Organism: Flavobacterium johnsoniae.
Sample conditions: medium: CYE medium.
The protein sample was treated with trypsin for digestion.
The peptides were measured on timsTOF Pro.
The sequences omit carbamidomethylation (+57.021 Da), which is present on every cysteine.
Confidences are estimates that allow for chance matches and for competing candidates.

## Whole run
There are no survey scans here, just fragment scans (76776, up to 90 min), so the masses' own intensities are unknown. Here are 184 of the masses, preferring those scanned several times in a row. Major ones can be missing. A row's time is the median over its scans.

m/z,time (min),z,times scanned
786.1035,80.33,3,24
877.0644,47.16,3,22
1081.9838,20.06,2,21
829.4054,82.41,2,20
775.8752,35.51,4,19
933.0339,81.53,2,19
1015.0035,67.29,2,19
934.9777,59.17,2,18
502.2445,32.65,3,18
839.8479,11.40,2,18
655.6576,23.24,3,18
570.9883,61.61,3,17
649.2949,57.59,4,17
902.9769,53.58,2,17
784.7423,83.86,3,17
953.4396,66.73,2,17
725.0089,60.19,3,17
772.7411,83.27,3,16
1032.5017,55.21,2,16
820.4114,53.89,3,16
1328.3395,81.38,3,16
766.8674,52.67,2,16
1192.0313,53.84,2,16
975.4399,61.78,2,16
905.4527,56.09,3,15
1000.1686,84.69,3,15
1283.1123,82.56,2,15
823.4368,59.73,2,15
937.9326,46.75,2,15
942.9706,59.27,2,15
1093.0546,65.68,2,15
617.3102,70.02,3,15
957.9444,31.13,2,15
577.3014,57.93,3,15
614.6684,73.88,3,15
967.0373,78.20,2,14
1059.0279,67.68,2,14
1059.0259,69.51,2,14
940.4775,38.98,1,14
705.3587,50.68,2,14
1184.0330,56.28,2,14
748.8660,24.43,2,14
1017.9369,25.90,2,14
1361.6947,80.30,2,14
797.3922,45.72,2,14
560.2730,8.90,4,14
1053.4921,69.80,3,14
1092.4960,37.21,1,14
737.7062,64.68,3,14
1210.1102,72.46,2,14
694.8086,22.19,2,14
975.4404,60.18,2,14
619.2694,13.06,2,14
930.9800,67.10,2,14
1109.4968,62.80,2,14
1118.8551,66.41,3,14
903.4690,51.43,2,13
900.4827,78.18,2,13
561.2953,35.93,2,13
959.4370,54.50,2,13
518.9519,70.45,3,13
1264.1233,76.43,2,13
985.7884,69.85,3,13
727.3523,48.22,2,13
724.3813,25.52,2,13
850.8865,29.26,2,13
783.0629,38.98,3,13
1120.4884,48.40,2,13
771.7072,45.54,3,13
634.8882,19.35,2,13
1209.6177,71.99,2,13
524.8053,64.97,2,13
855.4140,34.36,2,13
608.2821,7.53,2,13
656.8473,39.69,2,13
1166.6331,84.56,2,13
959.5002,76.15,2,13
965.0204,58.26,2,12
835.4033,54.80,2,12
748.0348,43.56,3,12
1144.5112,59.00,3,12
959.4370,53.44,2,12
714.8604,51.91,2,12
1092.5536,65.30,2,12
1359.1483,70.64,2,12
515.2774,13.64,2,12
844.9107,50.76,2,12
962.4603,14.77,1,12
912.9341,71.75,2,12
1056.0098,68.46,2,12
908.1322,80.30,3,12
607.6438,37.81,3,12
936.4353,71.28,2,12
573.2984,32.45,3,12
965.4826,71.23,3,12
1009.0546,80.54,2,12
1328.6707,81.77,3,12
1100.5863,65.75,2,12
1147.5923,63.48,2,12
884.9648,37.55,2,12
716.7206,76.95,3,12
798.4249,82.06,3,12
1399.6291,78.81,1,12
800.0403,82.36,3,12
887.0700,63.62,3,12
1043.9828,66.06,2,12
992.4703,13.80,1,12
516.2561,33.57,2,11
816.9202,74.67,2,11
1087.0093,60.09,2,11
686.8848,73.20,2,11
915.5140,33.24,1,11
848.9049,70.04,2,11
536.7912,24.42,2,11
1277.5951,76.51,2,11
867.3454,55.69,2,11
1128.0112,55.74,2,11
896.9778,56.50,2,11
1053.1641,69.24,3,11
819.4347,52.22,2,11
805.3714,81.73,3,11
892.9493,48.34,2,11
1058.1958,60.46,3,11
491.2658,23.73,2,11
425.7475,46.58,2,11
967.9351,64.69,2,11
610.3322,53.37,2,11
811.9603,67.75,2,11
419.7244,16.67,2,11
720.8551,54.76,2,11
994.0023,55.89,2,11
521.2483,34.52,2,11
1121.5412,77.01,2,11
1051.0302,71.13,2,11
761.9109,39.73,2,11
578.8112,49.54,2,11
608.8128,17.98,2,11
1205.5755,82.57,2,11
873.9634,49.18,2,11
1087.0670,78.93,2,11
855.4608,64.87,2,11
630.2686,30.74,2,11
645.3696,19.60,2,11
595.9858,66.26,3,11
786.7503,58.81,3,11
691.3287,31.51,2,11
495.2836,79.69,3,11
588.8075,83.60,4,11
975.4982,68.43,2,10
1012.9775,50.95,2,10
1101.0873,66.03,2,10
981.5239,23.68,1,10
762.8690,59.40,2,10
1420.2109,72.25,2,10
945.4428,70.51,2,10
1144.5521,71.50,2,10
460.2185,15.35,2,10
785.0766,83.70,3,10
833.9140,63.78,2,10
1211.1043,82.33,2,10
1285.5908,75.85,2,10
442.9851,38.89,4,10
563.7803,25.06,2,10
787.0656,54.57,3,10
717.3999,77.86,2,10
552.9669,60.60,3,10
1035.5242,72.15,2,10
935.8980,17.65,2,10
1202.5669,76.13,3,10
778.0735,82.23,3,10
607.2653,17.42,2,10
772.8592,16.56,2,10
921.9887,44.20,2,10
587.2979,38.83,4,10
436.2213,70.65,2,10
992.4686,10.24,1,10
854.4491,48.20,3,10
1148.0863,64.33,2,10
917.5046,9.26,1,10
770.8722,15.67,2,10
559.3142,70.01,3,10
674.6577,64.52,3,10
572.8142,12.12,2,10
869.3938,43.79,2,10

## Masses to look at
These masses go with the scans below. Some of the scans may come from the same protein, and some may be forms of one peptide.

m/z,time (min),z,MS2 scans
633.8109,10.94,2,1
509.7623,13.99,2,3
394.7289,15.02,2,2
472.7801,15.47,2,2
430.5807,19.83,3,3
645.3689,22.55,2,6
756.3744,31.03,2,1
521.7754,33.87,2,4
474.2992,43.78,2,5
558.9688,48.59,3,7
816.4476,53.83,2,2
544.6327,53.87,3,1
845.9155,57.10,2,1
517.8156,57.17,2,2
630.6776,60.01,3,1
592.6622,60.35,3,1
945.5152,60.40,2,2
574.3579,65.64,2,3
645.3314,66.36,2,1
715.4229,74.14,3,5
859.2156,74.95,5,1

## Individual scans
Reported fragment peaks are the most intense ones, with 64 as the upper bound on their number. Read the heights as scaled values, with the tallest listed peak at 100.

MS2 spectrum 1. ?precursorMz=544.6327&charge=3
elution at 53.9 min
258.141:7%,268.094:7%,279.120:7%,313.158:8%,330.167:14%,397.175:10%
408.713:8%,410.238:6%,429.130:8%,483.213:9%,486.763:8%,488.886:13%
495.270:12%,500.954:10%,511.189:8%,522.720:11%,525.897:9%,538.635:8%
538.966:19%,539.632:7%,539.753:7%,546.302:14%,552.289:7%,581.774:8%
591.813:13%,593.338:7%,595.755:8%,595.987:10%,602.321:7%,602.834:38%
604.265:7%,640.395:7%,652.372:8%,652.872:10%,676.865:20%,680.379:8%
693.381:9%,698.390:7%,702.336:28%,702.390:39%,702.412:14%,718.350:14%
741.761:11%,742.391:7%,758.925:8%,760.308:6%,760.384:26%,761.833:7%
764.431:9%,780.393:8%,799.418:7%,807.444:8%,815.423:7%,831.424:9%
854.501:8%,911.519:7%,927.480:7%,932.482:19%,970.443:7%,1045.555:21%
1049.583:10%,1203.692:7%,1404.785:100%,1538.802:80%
Peptide: DLTVLTTKGAENLEK (prob. 90%)
Matched peaks:
ion	m/z
y2-H2O	258.141
b3	330.167
y9-NH3²⁺	486.763
y9²⁺	495.270
parent-H2O³⁺	538.635
parent-NH3³⁺	538.966
y11-H2O²⁺	593.338
y11²⁺	602.321
y13-H2O²⁺	693.381
y13²⁺	702.390
y14²⁺	758.925
y7	760.384
b8-H2O	854.501
b9-H2O	911.519

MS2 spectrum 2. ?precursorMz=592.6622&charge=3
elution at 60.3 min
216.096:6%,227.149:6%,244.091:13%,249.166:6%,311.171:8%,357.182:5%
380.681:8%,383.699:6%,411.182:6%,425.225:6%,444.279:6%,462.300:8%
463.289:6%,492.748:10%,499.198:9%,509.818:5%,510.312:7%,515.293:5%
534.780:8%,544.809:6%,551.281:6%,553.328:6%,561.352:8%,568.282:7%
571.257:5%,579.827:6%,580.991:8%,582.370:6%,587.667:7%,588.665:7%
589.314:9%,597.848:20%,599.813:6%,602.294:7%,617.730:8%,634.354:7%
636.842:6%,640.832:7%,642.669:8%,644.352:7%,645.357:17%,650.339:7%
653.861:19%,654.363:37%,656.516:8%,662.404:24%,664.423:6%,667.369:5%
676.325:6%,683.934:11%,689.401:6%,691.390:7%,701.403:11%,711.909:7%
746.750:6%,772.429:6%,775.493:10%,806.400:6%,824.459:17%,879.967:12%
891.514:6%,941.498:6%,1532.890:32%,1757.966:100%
Peptide: QDLINSSKDLTVLTTK (prob. 99%)
Matched peaks:
ion	m/z
a2	216.096
b2	244.091
b3	357.182
y4-H2O	444.279
y4	462.300
y9²⁺	509.818
y10-NH3²⁺	544.809
y10²⁺	553.328
y5	561.352
b11-NH3²⁺	599.813
y12-NH3²⁺	645.357
y12²⁺	653.861
y6	662.404
y13-H2O²⁺	701.403
y7	775.493
y15²⁺	824.459
y14	1532.890

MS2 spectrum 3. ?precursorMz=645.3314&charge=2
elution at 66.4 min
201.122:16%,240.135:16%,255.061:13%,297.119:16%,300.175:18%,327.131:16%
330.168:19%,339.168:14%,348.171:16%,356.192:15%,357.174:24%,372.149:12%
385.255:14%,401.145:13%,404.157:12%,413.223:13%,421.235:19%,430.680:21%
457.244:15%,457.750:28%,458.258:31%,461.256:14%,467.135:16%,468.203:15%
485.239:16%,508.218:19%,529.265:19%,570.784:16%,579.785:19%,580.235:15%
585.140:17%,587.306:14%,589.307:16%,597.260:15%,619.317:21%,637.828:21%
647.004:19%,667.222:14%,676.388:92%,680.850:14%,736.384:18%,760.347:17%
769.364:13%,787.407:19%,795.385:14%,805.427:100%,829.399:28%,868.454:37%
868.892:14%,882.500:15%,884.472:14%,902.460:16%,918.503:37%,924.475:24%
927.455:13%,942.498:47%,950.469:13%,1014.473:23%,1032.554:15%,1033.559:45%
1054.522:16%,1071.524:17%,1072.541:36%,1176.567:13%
Peptide: GAENLEKSLESL (prob. 99%)
Matched peaks:
ion	m/z
y2-H2O	201.122
y3-H2O	330.168
y3	348.171
int. ENL	357.174
b4	372.149
int. LEKS	458.258
y4	461.256
b5-NH3	468.203
b5	485.239
b11-H2O²⁺	570.784
b11²⁺	579.785
b6-NH3	597.260
y6	676.388
y7-H2O	787.407
y7	805.427
b8	829.399
y8	918.503
b9-H2O	924.475
b9	942.498
y9	1032.554
b10-NH3	1054.522
b10	1071.524

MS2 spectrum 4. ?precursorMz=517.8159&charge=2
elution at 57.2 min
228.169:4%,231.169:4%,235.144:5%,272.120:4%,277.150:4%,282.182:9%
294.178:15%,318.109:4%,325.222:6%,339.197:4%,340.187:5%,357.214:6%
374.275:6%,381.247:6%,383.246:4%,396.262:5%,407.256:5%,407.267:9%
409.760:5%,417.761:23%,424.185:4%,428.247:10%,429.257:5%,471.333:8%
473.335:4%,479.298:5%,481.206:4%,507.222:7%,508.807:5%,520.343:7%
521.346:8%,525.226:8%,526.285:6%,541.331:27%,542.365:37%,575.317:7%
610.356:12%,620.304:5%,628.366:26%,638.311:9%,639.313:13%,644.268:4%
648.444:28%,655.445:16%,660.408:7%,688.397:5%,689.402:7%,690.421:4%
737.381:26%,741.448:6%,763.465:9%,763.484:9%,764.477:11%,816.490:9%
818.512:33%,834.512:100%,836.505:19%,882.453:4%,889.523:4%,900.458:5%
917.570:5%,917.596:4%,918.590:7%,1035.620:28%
Peptide: SIADKLLFK (prob. 99%)
Matched peaks:
ion	m/z
y2-NH3	277.150
y2	294.178
int. DKL	357.214
y3	407.267
y7²⁺	417.761
int. IADK	428.247
parent-H2O²⁺	508.807
y4	520.343
b6-H2O	610.356
b6	628.366
y5	648.444
b7	741.448
y6	763.465
y7-H2O	816.490
y7	834.512

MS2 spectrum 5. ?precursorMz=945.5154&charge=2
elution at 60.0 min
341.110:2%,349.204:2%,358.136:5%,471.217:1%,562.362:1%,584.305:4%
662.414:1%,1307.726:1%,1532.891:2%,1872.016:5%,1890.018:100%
Against scan 2, this peptide measures about 114.05 Da heavier. Shared peaks include scan 2's y6 and y14. Shifted by that mass: scan 2's b2 to 358.136 (b3 here).
Peptide: NQDLINSSKDLTVLTTK (prob. 90%)
Matched peaks:
ion	m/z
b3-NH3	341.110
y3	349.204
b3	358.136
b4	471.217
b5	584.305
y6	662.414
y14	1532.891
parent	1890.018

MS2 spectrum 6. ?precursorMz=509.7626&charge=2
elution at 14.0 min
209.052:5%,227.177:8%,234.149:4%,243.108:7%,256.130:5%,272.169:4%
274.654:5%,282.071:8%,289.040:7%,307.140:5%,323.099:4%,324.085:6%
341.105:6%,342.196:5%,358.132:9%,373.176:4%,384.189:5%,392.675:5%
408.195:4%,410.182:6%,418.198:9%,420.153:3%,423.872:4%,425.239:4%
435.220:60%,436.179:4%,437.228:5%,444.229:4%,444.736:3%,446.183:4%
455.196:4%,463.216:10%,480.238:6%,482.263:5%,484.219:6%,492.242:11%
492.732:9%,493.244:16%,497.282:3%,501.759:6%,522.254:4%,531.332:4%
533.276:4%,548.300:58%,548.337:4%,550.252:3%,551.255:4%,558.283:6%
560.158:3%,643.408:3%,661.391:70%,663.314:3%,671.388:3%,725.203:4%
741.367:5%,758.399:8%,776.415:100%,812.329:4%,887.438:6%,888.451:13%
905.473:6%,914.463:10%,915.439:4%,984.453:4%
Peptide: NQDLINSSK (prob. 98%)
Matched peaks:
ion	m/z
int. LI	227.177
y2	234.149
b2	243.108
y5²⁺	274.654
b3-NH3	341.105
b3	358.132
y4-NH3	418.198
y4	435.220
y8-NH3²⁺	444.229
y5	548.300
y6	661.391
y7-H2O	758.399
y7	776.415
y8-NH3	887.438

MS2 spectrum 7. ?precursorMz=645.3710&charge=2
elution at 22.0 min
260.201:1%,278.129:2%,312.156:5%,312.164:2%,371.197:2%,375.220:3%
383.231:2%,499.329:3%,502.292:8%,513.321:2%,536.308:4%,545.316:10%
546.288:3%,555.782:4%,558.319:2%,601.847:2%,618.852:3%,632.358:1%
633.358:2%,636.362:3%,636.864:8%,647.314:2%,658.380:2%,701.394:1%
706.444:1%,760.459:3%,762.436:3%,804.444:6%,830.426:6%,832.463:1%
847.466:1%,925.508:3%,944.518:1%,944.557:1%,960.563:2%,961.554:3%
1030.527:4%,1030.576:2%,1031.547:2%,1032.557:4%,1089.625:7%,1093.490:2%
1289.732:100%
Peptide: SLESLKEKDLK (prob. 99%)
Matched peaks:
ion	m/z
y2	260.201
b3-H2O	312.156
y3	375.220
y9-H2O²⁺	536.308
y9²⁺	545.316
y10²⁺	601.847
y5	632.358
parent-H2O²⁺	636.362
parent-NH3²⁺	636.864
b6	658.380
y6	760.459
y8	960.563
b9	1030.527
y9	1089.625
parent	1289.732

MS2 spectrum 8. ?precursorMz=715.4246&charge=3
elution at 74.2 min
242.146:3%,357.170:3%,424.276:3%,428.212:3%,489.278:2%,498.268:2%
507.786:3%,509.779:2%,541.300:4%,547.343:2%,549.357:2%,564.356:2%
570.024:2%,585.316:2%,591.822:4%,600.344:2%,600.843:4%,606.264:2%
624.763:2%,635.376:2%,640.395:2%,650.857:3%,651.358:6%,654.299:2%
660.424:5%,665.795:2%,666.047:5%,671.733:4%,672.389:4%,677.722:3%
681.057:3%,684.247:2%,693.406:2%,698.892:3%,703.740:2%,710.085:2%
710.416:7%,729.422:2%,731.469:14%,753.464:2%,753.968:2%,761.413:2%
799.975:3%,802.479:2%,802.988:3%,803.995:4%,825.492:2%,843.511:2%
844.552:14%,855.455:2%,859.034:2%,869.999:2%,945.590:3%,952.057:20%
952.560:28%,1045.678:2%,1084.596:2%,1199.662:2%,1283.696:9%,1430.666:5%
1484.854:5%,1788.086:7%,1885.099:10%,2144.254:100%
Peptide: LQDALTKKDSVTLALVTSLK (prob. 99%)
Matched peaks:
ion	m/z
b2	242.146
b3	357.170
b4	428.212
b5	541.300
y5	547.343
b11-NH3²⁺	591.822
b11²⁺	600.344
b11²⁺ M+1	600.843
b12²⁺	650.857
y6	660.424
b13-NH3²⁺	698.892
y7	731.469
y15²⁺	802.479
y15²⁺ M+1	802.988
y8	844.552
y16²⁺	859.034
y9	945.590
y18²⁺	952.057
y18²⁺ M+1	952.560
b11	1199.662
b12-NH3	1283.696
b14	1484.854
y17	1788.086
b18	1885.099
parent	2144.254

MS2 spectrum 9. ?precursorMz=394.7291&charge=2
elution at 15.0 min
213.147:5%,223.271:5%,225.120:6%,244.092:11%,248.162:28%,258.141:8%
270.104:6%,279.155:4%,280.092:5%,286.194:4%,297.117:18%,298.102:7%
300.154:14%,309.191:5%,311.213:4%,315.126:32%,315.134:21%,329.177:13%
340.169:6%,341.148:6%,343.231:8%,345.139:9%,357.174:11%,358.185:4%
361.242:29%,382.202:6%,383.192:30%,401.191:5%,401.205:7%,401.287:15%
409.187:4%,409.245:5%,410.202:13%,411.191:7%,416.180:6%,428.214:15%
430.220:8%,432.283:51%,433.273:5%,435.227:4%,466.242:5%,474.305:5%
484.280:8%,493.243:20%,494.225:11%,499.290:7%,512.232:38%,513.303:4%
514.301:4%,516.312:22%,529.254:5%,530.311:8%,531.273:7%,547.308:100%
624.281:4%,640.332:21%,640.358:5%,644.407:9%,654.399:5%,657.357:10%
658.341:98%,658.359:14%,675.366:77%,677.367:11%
Against scan 8, the neutral mass is about 1355.81 Da lighter. The peaks in common include that scan's b3 and b4. Shifted by that mass: that scan's y17 to 432.283 (y4 here).
Peptide: LQDALTK (prob. 80%)
Matched peaks:
ion	m/z
b2-NH3	225.120
int. QD	244.092
y2	248.162
int. DAL	300.154
a3	329.177
y3-H2O	343.231
b3	357.174
y3	361.242
int. DALT	401.205
b4-H2O	410.202
b4-NH3	411.191
b4	428.214
y4	432.283
y5	547.308
y6-H2O	657.357
y6-NH3	658.341
y6	675.366

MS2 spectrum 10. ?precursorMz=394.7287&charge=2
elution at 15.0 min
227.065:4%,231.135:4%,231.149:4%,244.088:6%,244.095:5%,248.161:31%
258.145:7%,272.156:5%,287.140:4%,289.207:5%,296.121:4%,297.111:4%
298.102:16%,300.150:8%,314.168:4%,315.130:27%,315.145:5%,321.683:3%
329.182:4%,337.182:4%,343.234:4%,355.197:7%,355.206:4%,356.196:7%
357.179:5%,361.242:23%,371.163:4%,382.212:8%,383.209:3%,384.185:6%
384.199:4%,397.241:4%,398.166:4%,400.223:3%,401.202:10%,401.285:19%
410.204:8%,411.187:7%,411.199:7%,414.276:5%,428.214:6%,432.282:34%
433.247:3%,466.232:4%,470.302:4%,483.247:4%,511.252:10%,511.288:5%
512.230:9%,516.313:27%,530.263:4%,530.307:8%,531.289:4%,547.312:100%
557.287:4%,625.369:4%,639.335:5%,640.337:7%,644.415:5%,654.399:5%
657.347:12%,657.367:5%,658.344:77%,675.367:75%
Against scan 8, this peptide measures about 1355.81 Da lighter. The peaks in common include that scan's b3 and b4. Moved by the same mass: scan 8's y17 to 432.282 (y4 here).
Peptide: LQDALTK (prob. 80%)
Matched peaks:
ion	m/z
y2-NH3	231.135
int. QD	244.095
y2	248.161
int. QDA	315.130
a3	329.182
y3-H2O	343.234
b3	357.179
y3	361.242
int. DALT	401.202
b4-H2O	410.204
b4-NH3	411.187
y4-H2O	414.276
b4	428.214
y4	432.282
y5	547.312
y6-H2O	657.347
y6-NH3	658.344
y6	675.367

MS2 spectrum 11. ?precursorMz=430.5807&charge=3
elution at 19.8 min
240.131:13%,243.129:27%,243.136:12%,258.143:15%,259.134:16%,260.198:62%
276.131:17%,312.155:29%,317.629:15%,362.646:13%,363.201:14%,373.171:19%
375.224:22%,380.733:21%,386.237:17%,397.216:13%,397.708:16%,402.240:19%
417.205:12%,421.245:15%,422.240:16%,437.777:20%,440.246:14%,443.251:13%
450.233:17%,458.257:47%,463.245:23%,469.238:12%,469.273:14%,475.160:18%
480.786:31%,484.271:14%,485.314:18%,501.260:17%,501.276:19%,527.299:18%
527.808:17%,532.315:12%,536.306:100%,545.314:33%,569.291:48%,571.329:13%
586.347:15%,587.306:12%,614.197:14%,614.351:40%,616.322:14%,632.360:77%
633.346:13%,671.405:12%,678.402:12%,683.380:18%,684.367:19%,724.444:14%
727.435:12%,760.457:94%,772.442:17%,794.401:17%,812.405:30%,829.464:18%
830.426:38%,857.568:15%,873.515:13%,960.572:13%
The same neutral mass as scan 7, at another charge, but 2 min earlier. Shared peaks include scan 7's y2, y3, y5, y6, y8 and y9²⁺.
Peptide: SLESLKEKDLK (prob. 99%)
Matched peaks:
ion	m/z
int. LE	243.136
int. KE	258.143
y2	260.198
b3-H2O	312.155
int. EKD	373.171
y3	375.224
y6²⁺	380.733
int. KEK	386.237
b4	417.205
int. LESL	443.251
b8²⁺	458.257
y8²⁺	480.786
y4-H2O	485.314
y9-H2O²⁺	536.306
y9²⁺	545.314
y5-H2O	614.351
y5	632.360
y6	760.457
y8	960.572

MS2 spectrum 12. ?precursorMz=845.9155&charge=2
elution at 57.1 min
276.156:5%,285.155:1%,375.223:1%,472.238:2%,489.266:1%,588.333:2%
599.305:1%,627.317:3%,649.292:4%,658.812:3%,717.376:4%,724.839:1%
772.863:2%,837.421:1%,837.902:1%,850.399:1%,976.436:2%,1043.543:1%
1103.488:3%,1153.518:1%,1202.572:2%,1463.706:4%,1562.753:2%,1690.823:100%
Peptide: GAVGINDPDIEVNVEK, carrying a sodium ion in place of a proton (+21.982 Da) at an undetermined site (prob. 90%)
Matched peaks:
ion	m/z
y2	276.156
b4	285.155
y3	375.223
y4-NH3	472.238
y4	489.266
y5	588.333
b7	649.292
y6	717.376
b11	1103.488
b12	1202.572
y13	1463.706
y14	1562.753
parent	1690.823

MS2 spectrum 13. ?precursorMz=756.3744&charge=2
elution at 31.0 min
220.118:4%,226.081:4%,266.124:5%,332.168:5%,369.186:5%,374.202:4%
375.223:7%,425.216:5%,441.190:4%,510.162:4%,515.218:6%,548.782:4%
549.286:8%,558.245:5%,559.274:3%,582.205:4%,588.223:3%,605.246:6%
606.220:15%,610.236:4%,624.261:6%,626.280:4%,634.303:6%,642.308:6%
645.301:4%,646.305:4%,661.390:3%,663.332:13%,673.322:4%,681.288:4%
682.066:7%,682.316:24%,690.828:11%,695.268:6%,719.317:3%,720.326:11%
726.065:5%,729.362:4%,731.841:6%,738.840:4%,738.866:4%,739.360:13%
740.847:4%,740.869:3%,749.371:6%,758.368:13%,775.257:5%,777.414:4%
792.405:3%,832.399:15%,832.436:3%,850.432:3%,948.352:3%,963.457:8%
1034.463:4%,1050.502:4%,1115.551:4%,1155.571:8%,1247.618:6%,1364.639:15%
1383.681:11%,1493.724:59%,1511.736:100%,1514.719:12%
Peptide: QHNQDLINSSKDL (prob. 99%)
Matched peaks:
ion	m/z
b2	266.124
y6²⁺	332.168
y3	375.223
b7²⁺	425.216
y5	549.286
b5-H2O	605.246
b5-NH3	606.220
y6-NH3	646.305
y6	663.332
b12-NH3²⁺	682.316
b12²⁺	690.828
b7-NH3	832.399
b8	963.457
b9	1050.502
y10-NH3	1115.551
b11-H2O	1247.618
y12	1383.681
parent	1511.736

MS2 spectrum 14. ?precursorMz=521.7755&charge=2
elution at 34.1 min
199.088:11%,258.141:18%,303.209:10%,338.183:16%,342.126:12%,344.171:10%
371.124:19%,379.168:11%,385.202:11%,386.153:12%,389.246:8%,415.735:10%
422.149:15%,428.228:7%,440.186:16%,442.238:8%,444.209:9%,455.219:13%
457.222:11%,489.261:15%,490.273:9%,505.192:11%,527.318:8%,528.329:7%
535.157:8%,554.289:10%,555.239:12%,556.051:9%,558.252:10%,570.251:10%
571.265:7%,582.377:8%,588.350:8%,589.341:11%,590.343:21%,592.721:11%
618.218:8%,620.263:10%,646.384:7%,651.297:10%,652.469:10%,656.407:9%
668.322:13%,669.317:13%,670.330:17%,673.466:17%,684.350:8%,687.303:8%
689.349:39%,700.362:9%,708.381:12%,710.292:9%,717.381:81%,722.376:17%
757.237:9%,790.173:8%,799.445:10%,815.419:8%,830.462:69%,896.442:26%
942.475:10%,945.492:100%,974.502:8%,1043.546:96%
Compared with scan 12, the neutral mass is about 648.28 Da lighter. Recurring here: that scan's y4 and y6. Shifted by that mass: scan 12's b11 to 455.219 (b4 here), b12 to 554.289 (b5 here).
Peptide: PDIEVNVEK (prob. 99%)
Matched peaks:
ion	m/z
y2-H2O	258.141
y7²⁺	415.735
b4	455.219
y4	489.261
b5	554.289
b6-NH3	651.297
b6	668.322
y6-NH3	700.362
y6	717.381
y7	830.462
b8	896.442
y8	945.492

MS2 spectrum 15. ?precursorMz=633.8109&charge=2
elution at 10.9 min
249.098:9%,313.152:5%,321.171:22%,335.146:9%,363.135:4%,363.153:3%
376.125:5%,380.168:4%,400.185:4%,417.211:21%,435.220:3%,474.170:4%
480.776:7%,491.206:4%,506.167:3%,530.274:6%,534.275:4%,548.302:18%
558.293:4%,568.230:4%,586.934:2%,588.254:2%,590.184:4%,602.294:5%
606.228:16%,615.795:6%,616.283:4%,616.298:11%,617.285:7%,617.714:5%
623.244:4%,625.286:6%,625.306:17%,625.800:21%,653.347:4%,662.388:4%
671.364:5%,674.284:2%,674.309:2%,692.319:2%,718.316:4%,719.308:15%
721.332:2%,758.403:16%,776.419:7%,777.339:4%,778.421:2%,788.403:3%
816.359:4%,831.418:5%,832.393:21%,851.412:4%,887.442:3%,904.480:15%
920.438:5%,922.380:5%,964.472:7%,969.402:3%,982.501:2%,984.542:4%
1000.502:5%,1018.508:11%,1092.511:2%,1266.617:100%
Against scan 6, the neutral mass is about 248.10 Da heavier. The peaks in common include that scan's y4, y5 and y7. Shifted by that mass: that scan's b2 to 491.206 (b4 here), b3 to 606.228 (b5 here).
Peptide: (-17.03)-QHNQDLINSSK (prob. 99%)
Matched peaks:
ion	m/z
b2	249.098
y3	321.171
a3	335.146
b3	363.135
int. HNQ	380.168
y4-H2O	417.211
y4	435.220
b4-NH3	474.170
b4	491.206
y5	548.302
b5	606.228
parent-NH3²⁺	625.286
b6	719.308
y7-H2O	758.403
y7	776.419
b7	832.393
y8-NH3	887.442
y8	904.480
y9-H2O	1000.502
y9	1018.508

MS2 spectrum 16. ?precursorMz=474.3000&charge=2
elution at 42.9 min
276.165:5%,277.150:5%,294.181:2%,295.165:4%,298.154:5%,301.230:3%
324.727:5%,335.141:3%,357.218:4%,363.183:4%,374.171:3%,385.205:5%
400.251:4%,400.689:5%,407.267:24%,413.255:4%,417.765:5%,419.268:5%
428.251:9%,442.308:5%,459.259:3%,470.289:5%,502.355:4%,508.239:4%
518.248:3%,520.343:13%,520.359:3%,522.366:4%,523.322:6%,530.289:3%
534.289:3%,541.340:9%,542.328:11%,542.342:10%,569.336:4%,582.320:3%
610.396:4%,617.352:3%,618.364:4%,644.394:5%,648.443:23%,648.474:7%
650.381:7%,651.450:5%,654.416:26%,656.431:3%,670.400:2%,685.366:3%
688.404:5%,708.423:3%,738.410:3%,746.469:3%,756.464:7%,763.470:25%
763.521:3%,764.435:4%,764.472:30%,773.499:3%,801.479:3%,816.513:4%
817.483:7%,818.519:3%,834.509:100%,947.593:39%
Compared with scan 4, the neutral mass is about 87.03 Da lighter. The peaks in common include that scan's y2, y3, y4, y5, y6, y7 and y7²⁺. Shifted by that mass: scan 4's b6 to 541.340 (b5 here), b7 to 654.416 (b6 here).
Peptide: IADKLLFK (prob. 99%)
Matched peaks:
ion	m/z
y2-NH3	277.150
y2	294.181
y5²⁺	324.727
y3	407.267
y7²⁺	417.765
b4	428.251
y4	520.343
b5-H2O	523.322
b5	541.340
y5	648.443
b6	654.416
y6	763.470
b7	801.479
y7-H2O	816.513
y7-NH3	817.483
y7	834.509
parent	947.593

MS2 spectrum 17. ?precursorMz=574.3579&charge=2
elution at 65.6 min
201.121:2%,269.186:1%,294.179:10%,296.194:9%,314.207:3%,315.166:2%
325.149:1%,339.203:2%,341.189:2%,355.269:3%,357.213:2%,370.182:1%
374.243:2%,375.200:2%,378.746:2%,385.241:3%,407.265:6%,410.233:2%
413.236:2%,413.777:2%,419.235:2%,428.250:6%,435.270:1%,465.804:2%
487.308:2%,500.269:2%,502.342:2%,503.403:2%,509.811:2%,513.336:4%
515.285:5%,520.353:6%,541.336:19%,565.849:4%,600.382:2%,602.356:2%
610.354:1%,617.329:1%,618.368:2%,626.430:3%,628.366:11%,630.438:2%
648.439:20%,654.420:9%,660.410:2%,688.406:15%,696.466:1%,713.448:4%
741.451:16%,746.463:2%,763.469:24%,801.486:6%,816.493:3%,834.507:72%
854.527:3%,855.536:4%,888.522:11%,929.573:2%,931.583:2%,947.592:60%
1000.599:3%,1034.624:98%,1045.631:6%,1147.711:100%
Relative to scan 4, the neutral mass is about 113.08 Da heavier. Recurring here: scan 4's y2, y3, y4, y5, y6 and y7. Shifted by that mass: scan 4's b6 to 741.451 (b7 here), b7 to 854.527 (b8 here).
Peptide: ISIADKLLFK (prob. 99%)
Matched peaks:
ion	m/z
b2	201.121
y2	294.179
b3-H2O	296.194
b3	314.207
int. ADK	315.166
int. KLL	355.269
int. DKL	357.213
int. LLF	374.243
b4	385.241
y3	407.265
int. IADK	428.250
b5	500.269
y4	520.353
parent-NH3²⁺	565.849
b6-H2O	610.354
b6	628.366
y5	648.439
b7	741.451
y6	763.469
y7-H2O	816.493
y7	834.507
b8	854.527
y8-H2O	929.573
y8	947.592
y9	1034.624
parent	1147.711

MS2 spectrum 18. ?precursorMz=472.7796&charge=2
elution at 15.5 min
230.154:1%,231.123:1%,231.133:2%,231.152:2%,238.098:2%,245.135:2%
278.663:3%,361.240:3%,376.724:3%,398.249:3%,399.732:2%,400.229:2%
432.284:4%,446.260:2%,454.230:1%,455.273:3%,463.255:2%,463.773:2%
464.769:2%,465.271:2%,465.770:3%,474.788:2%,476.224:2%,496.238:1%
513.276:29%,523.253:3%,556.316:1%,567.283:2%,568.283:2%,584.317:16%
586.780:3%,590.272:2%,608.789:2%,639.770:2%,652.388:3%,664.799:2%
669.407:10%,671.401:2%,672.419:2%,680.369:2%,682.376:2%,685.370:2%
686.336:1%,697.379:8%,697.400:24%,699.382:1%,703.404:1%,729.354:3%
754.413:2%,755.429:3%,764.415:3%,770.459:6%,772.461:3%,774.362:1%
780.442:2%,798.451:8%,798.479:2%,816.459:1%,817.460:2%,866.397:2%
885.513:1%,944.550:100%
Peptide: RLQDALTK (prob. 95%)
Matched peaks:
ion	m/z
y2-H2O	230.154
y2-NH3	231.133
y3	361.240
b3	398.249
b7²⁺	399.732
y4	432.284
parent-H2O²⁺	463.773
b4	513.276
b5-NH3	567.283
b5	584.317
a6	669.407
b6-NH3	680.369
b6	697.400
b7-H2O	780.442
b7	798.451
parent	944.550

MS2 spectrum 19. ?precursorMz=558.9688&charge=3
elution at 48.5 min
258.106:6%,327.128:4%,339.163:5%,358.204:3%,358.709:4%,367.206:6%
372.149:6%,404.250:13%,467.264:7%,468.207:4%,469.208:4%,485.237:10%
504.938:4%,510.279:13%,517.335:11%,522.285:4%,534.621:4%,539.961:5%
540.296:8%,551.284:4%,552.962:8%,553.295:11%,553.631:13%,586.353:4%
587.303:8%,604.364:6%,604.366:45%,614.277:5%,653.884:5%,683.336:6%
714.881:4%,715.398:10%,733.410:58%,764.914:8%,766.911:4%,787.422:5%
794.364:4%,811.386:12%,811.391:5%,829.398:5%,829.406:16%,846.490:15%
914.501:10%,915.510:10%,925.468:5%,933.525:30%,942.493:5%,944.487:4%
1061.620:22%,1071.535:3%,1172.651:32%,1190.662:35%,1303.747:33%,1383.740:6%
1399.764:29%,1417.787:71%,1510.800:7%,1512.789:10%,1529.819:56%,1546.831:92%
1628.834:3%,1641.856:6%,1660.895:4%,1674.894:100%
Against scan 3, this peptide measures about 385.24 Da heavier. The peaks in common include scan 3's b4, b5, b8, b9 and b10. Shifted by that mass: that scan's y3 to 733.410 (y6 here), y4 to 846.490 (y7 here), y6 to 1061.620 (y9 here), y7 to 1190.662 (y10 here), y8 to 1303.747 (y11 here).
Peptide: GAENLEKSLESLKEK (prob. 99%)
Matched peaks:
ion	m/z
b3	258.106
y6-H2O²⁺	358.204
y6²⁺	367.206
b4	372.149
y3	404.250
y8²⁺	467.264
b5-NH3	468.207
b5	485.237
y4	517.335
y14³⁺	539.961
y14³⁺ M+1	540.296
parent-H2O³⁺	552.962
parent-NH3³⁺	553.295
parent-NH3³⁺ M+1	553.631
y5-H2O	586.353
y5	604.366
b6	614.277
y6-H2O	715.398
y6	733.410
y13-H2O²⁺	764.914
b8-H2O	811.391
b8	829.406
y7	846.490
y8-H2O	915.510
b9-NH3	925.468
y8	933.525
b9	942.493
y9	1061.620
b10	1071.535
y10-H2O	1172.651
y10	1190.662
y11	1303.747
y12	1417.787
y13-NH3	1529.819
y13	1546.831
parent	1674.894

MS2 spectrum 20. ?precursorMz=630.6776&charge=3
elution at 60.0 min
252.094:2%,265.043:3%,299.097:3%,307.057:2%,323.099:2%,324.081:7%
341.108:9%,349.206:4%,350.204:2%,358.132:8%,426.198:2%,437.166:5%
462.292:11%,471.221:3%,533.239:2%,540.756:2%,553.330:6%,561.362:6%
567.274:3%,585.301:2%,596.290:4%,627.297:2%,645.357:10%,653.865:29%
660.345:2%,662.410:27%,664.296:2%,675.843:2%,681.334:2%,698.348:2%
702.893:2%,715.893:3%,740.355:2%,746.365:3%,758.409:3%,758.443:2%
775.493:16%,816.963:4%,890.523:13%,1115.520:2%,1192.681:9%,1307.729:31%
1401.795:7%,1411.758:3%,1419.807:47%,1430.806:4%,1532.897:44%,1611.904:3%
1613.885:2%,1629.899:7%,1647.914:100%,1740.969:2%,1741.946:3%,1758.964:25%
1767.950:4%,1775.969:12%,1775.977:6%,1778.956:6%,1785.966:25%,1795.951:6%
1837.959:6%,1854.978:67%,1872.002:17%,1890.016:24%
Same neutral mass as scan 5, at another charge and at about the same time. The peaks in common include scan 5's b3, b4, y3, y6 and y14.
Peptide: NQDLINSSKDLTVLTTK (prob. 99%)
Matched peaks:
ion	m/z
b3-NH3	341.108
y3	349.206
b3	358.132
y4	462.292
b4	471.221
y10²⁺	553.330
y5	561.362
b5-NH3	567.274
y12-NH3²⁺	645.357
y12²⁺	653.865
y6	662.410
b6	698.348
y14-NH3²⁺	758.443
y7	775.493
y8	890.523
y11	1192.681
y13-H2O	1401.795
y13	1419.807
y14	1532.897
y15-H2O	1629.899
y15	1647.914
y16-NH3	1758.964
y16	1775.977
parent	1890.016

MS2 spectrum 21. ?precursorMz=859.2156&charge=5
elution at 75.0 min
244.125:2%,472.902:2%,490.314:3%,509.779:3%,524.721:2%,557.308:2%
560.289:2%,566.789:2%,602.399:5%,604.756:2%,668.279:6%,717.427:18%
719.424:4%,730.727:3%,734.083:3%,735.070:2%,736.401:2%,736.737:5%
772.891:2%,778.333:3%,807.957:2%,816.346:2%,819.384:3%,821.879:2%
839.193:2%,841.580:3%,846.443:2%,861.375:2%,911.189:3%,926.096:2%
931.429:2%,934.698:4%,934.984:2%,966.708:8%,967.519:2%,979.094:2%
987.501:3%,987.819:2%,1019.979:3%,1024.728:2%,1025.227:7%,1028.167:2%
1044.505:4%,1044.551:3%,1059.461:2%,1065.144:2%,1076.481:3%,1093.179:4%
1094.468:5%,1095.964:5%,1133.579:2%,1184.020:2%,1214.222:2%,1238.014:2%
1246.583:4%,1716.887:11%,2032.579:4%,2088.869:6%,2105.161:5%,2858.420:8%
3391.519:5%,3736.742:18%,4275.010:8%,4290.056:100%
Peptide: VVNDKPDFECMVEGHTDDVPYKSN(+0.98)GVILDNWDLSVKR (prob. 60%); else VVNDKPDFECMVEGHTDDVPYKSNGVILDN(+0.98)WDLSVKR (prob. 25%)
Matched peaks, assuming the first:
ion	m/z
y9²⁺	566.789
y5	602.399
b11²⁺	668.279
y6	717.427
b9	1044.505
y18-NH3²⁺	1044.551
b19²⁺	1094.468
y15	1716.887
b18	2088.869
y25	2858.420
y32	3736.742

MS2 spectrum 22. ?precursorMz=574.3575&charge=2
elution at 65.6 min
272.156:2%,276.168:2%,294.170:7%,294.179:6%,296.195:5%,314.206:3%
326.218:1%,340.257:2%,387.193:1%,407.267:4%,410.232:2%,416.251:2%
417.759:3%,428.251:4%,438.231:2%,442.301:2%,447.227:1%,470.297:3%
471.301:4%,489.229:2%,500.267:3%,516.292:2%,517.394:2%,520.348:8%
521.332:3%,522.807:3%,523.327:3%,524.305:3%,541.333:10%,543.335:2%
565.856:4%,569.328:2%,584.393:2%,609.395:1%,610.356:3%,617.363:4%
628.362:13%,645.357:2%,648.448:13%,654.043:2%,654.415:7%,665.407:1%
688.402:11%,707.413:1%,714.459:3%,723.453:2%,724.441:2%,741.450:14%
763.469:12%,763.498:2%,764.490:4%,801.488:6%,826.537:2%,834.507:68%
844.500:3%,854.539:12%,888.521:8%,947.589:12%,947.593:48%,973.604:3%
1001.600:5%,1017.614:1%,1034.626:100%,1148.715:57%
The same precursor as scan 17 and at about the same time. Shared peaks include that scan's y2, y3, y4, y5, y6, y7, y8 and y9.
Peptide: ISIADKLLFK (prob. 99%)
Matched peaks:
ion	m/z
y2-H2O	276.168
y2	294.179
b3-H2O	296.195
b3	314.206
y3	407.267
y7²⁺	417.759
int. IADK	428.251
int. DKLL	470.297
b5	500.267
y4	520.348
b6-H2O	610.356
b6	628.362
y5	648.448
b7-H2O	723.453
b7	741.450
y6	763.469
a8	826.537
y7	834.507
b8	854.539
y8	947.593
a9	973.604
b9	1001.600
y9-NH3	1017.614
y9	1034.626

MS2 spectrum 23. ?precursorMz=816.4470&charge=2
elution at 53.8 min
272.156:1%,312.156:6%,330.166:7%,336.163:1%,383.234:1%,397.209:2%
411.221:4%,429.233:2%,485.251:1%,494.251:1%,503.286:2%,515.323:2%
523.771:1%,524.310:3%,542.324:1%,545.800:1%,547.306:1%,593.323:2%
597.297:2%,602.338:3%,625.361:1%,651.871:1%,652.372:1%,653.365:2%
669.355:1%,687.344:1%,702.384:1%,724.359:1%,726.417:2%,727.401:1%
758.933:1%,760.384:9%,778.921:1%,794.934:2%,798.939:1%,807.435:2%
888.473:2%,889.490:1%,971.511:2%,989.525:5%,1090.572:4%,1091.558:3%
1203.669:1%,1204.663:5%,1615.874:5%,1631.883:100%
Same neutral mass as scan 1, at another charge and at about the same time. The peaks in common include scan 1's b3, y7, y13²⁺ and y14²⁺.
Peptide: DLTVLTTKGAENLEK (prob. 99%)
Matched peaks:
ion	m/z
b3-H2O	312.156
b3	330.166
b4-H2O	411.221
b4	429.233
y4	503.286
b5-H2O	524.310
b5	542.324
y10²⁺	545.800
y11-H2O²⁺	593.323
y11²⁺	602.338
b6-H2O	625.361
y12²⁺	651.871
y12²⁺ M+1	652.372
y13²⁺	702.384
b7-H2O	726.417
y14²⁺	758.933
y7	760.384
parent-H2O²⁺	807.435
y8	888.473
y9-H2O	971.511
y9	989.525
y10	1090.572
y11	1203.669
parent	1631.883

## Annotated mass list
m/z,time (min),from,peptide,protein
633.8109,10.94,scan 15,(-17.03)-QHNQDLINSSK,Chemotaxis protein MotB (A0A1M5SNU0)
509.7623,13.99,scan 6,NQDLINSSK,Chemotaxis protein MotB (A0A1M5SNU0)
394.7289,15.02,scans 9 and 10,LQDALTK (uncertain),"Chemotaxis protein MotB (A0A1M5SNU0), if the peptide is right"
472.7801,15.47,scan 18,RLQDALTK,Chemotaxis protein MotB (A0A1M5SNU0)
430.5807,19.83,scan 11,SLESLKEKDLK,Chemotaxis protein MotB (A0A1M5SNU0)
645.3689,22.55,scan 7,SLESLKEKDLK,Chemotaxis protein MotB (A0A1M5SNU0)
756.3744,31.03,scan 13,QHNQDLINSSKDL,Chemotaxis protein MotB (A0A1M5SNU0)
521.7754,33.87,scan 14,PDIEVNVEK,Chemotaxis protein MotB (A0A1M5SNU0)
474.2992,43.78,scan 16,IADKLLFK,Chemotaxis protein MotB (A0A1M5SNU0)
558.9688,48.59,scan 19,GAENLEKSLESLKEK,Chemotaxis protein MotB (A0A1M5SNU0)
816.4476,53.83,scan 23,DLTVLTTKGAENLEK,Chemotaxis protein MotB (A0A1M5SNU0)
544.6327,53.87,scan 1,DLTVLTTKGAENLEK,Chemotaxis protein MotB (A0A1M5SNU0)
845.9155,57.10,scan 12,"GAVGINDPDIEVNVEK and a sodium ion in place of a proton (+21.982 Da), position not fixed by the fragments",Chemotaxis protein MotB (A0A1M5SNU0)
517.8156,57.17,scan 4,SIADKLLFK,Chemotaxis protein MotB (A0A1M5SNU0)
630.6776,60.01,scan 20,NQDLINSSKDLTVLTTK,Chemotaxis protein MotB (A0A1M5SNU0)
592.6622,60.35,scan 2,QDLINSSKDLTVLTTK,Chemotaxis protein MotB (A0A1M5SNU0)
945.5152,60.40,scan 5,NQDLINSSKDLTVLTTK,Chemotaxis protein MotB (A0A1M5SNU0)
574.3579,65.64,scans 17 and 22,ISIADKLLFK,Chemotaxis protein MotB (A0A1M5SNU0)
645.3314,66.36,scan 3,GAENLEKSLESL,Chemotaxis protein MotB (A0A1M5SNU0)
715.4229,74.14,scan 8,LQDALTKKDSVTLALVTSLK,Chemotaxis protein MotB (A0A1M5SNU0)
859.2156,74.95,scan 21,VVNDKPDFECMVEGHTDDVPYKSN(+0.98)GVILDNWDLSVKR (site uncertain),Chemotaxis protein MotB (A0A1M5SNU0)

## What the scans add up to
- Scans 1, 2, 3, 4, 5, 6, 7, 8, 11, 12, 13, 14, 15, 16, 17, 18, 19, 20, 21, 22 and 23: 17 peptides of Chemotaxis protein MotB (SAMN05444388_11065, A0A1M5SNU0). These scans cover residues 63-99, 102-138, 143-152 and 172-208 of its 277 residues. Scans 9 and 10 may belong here too.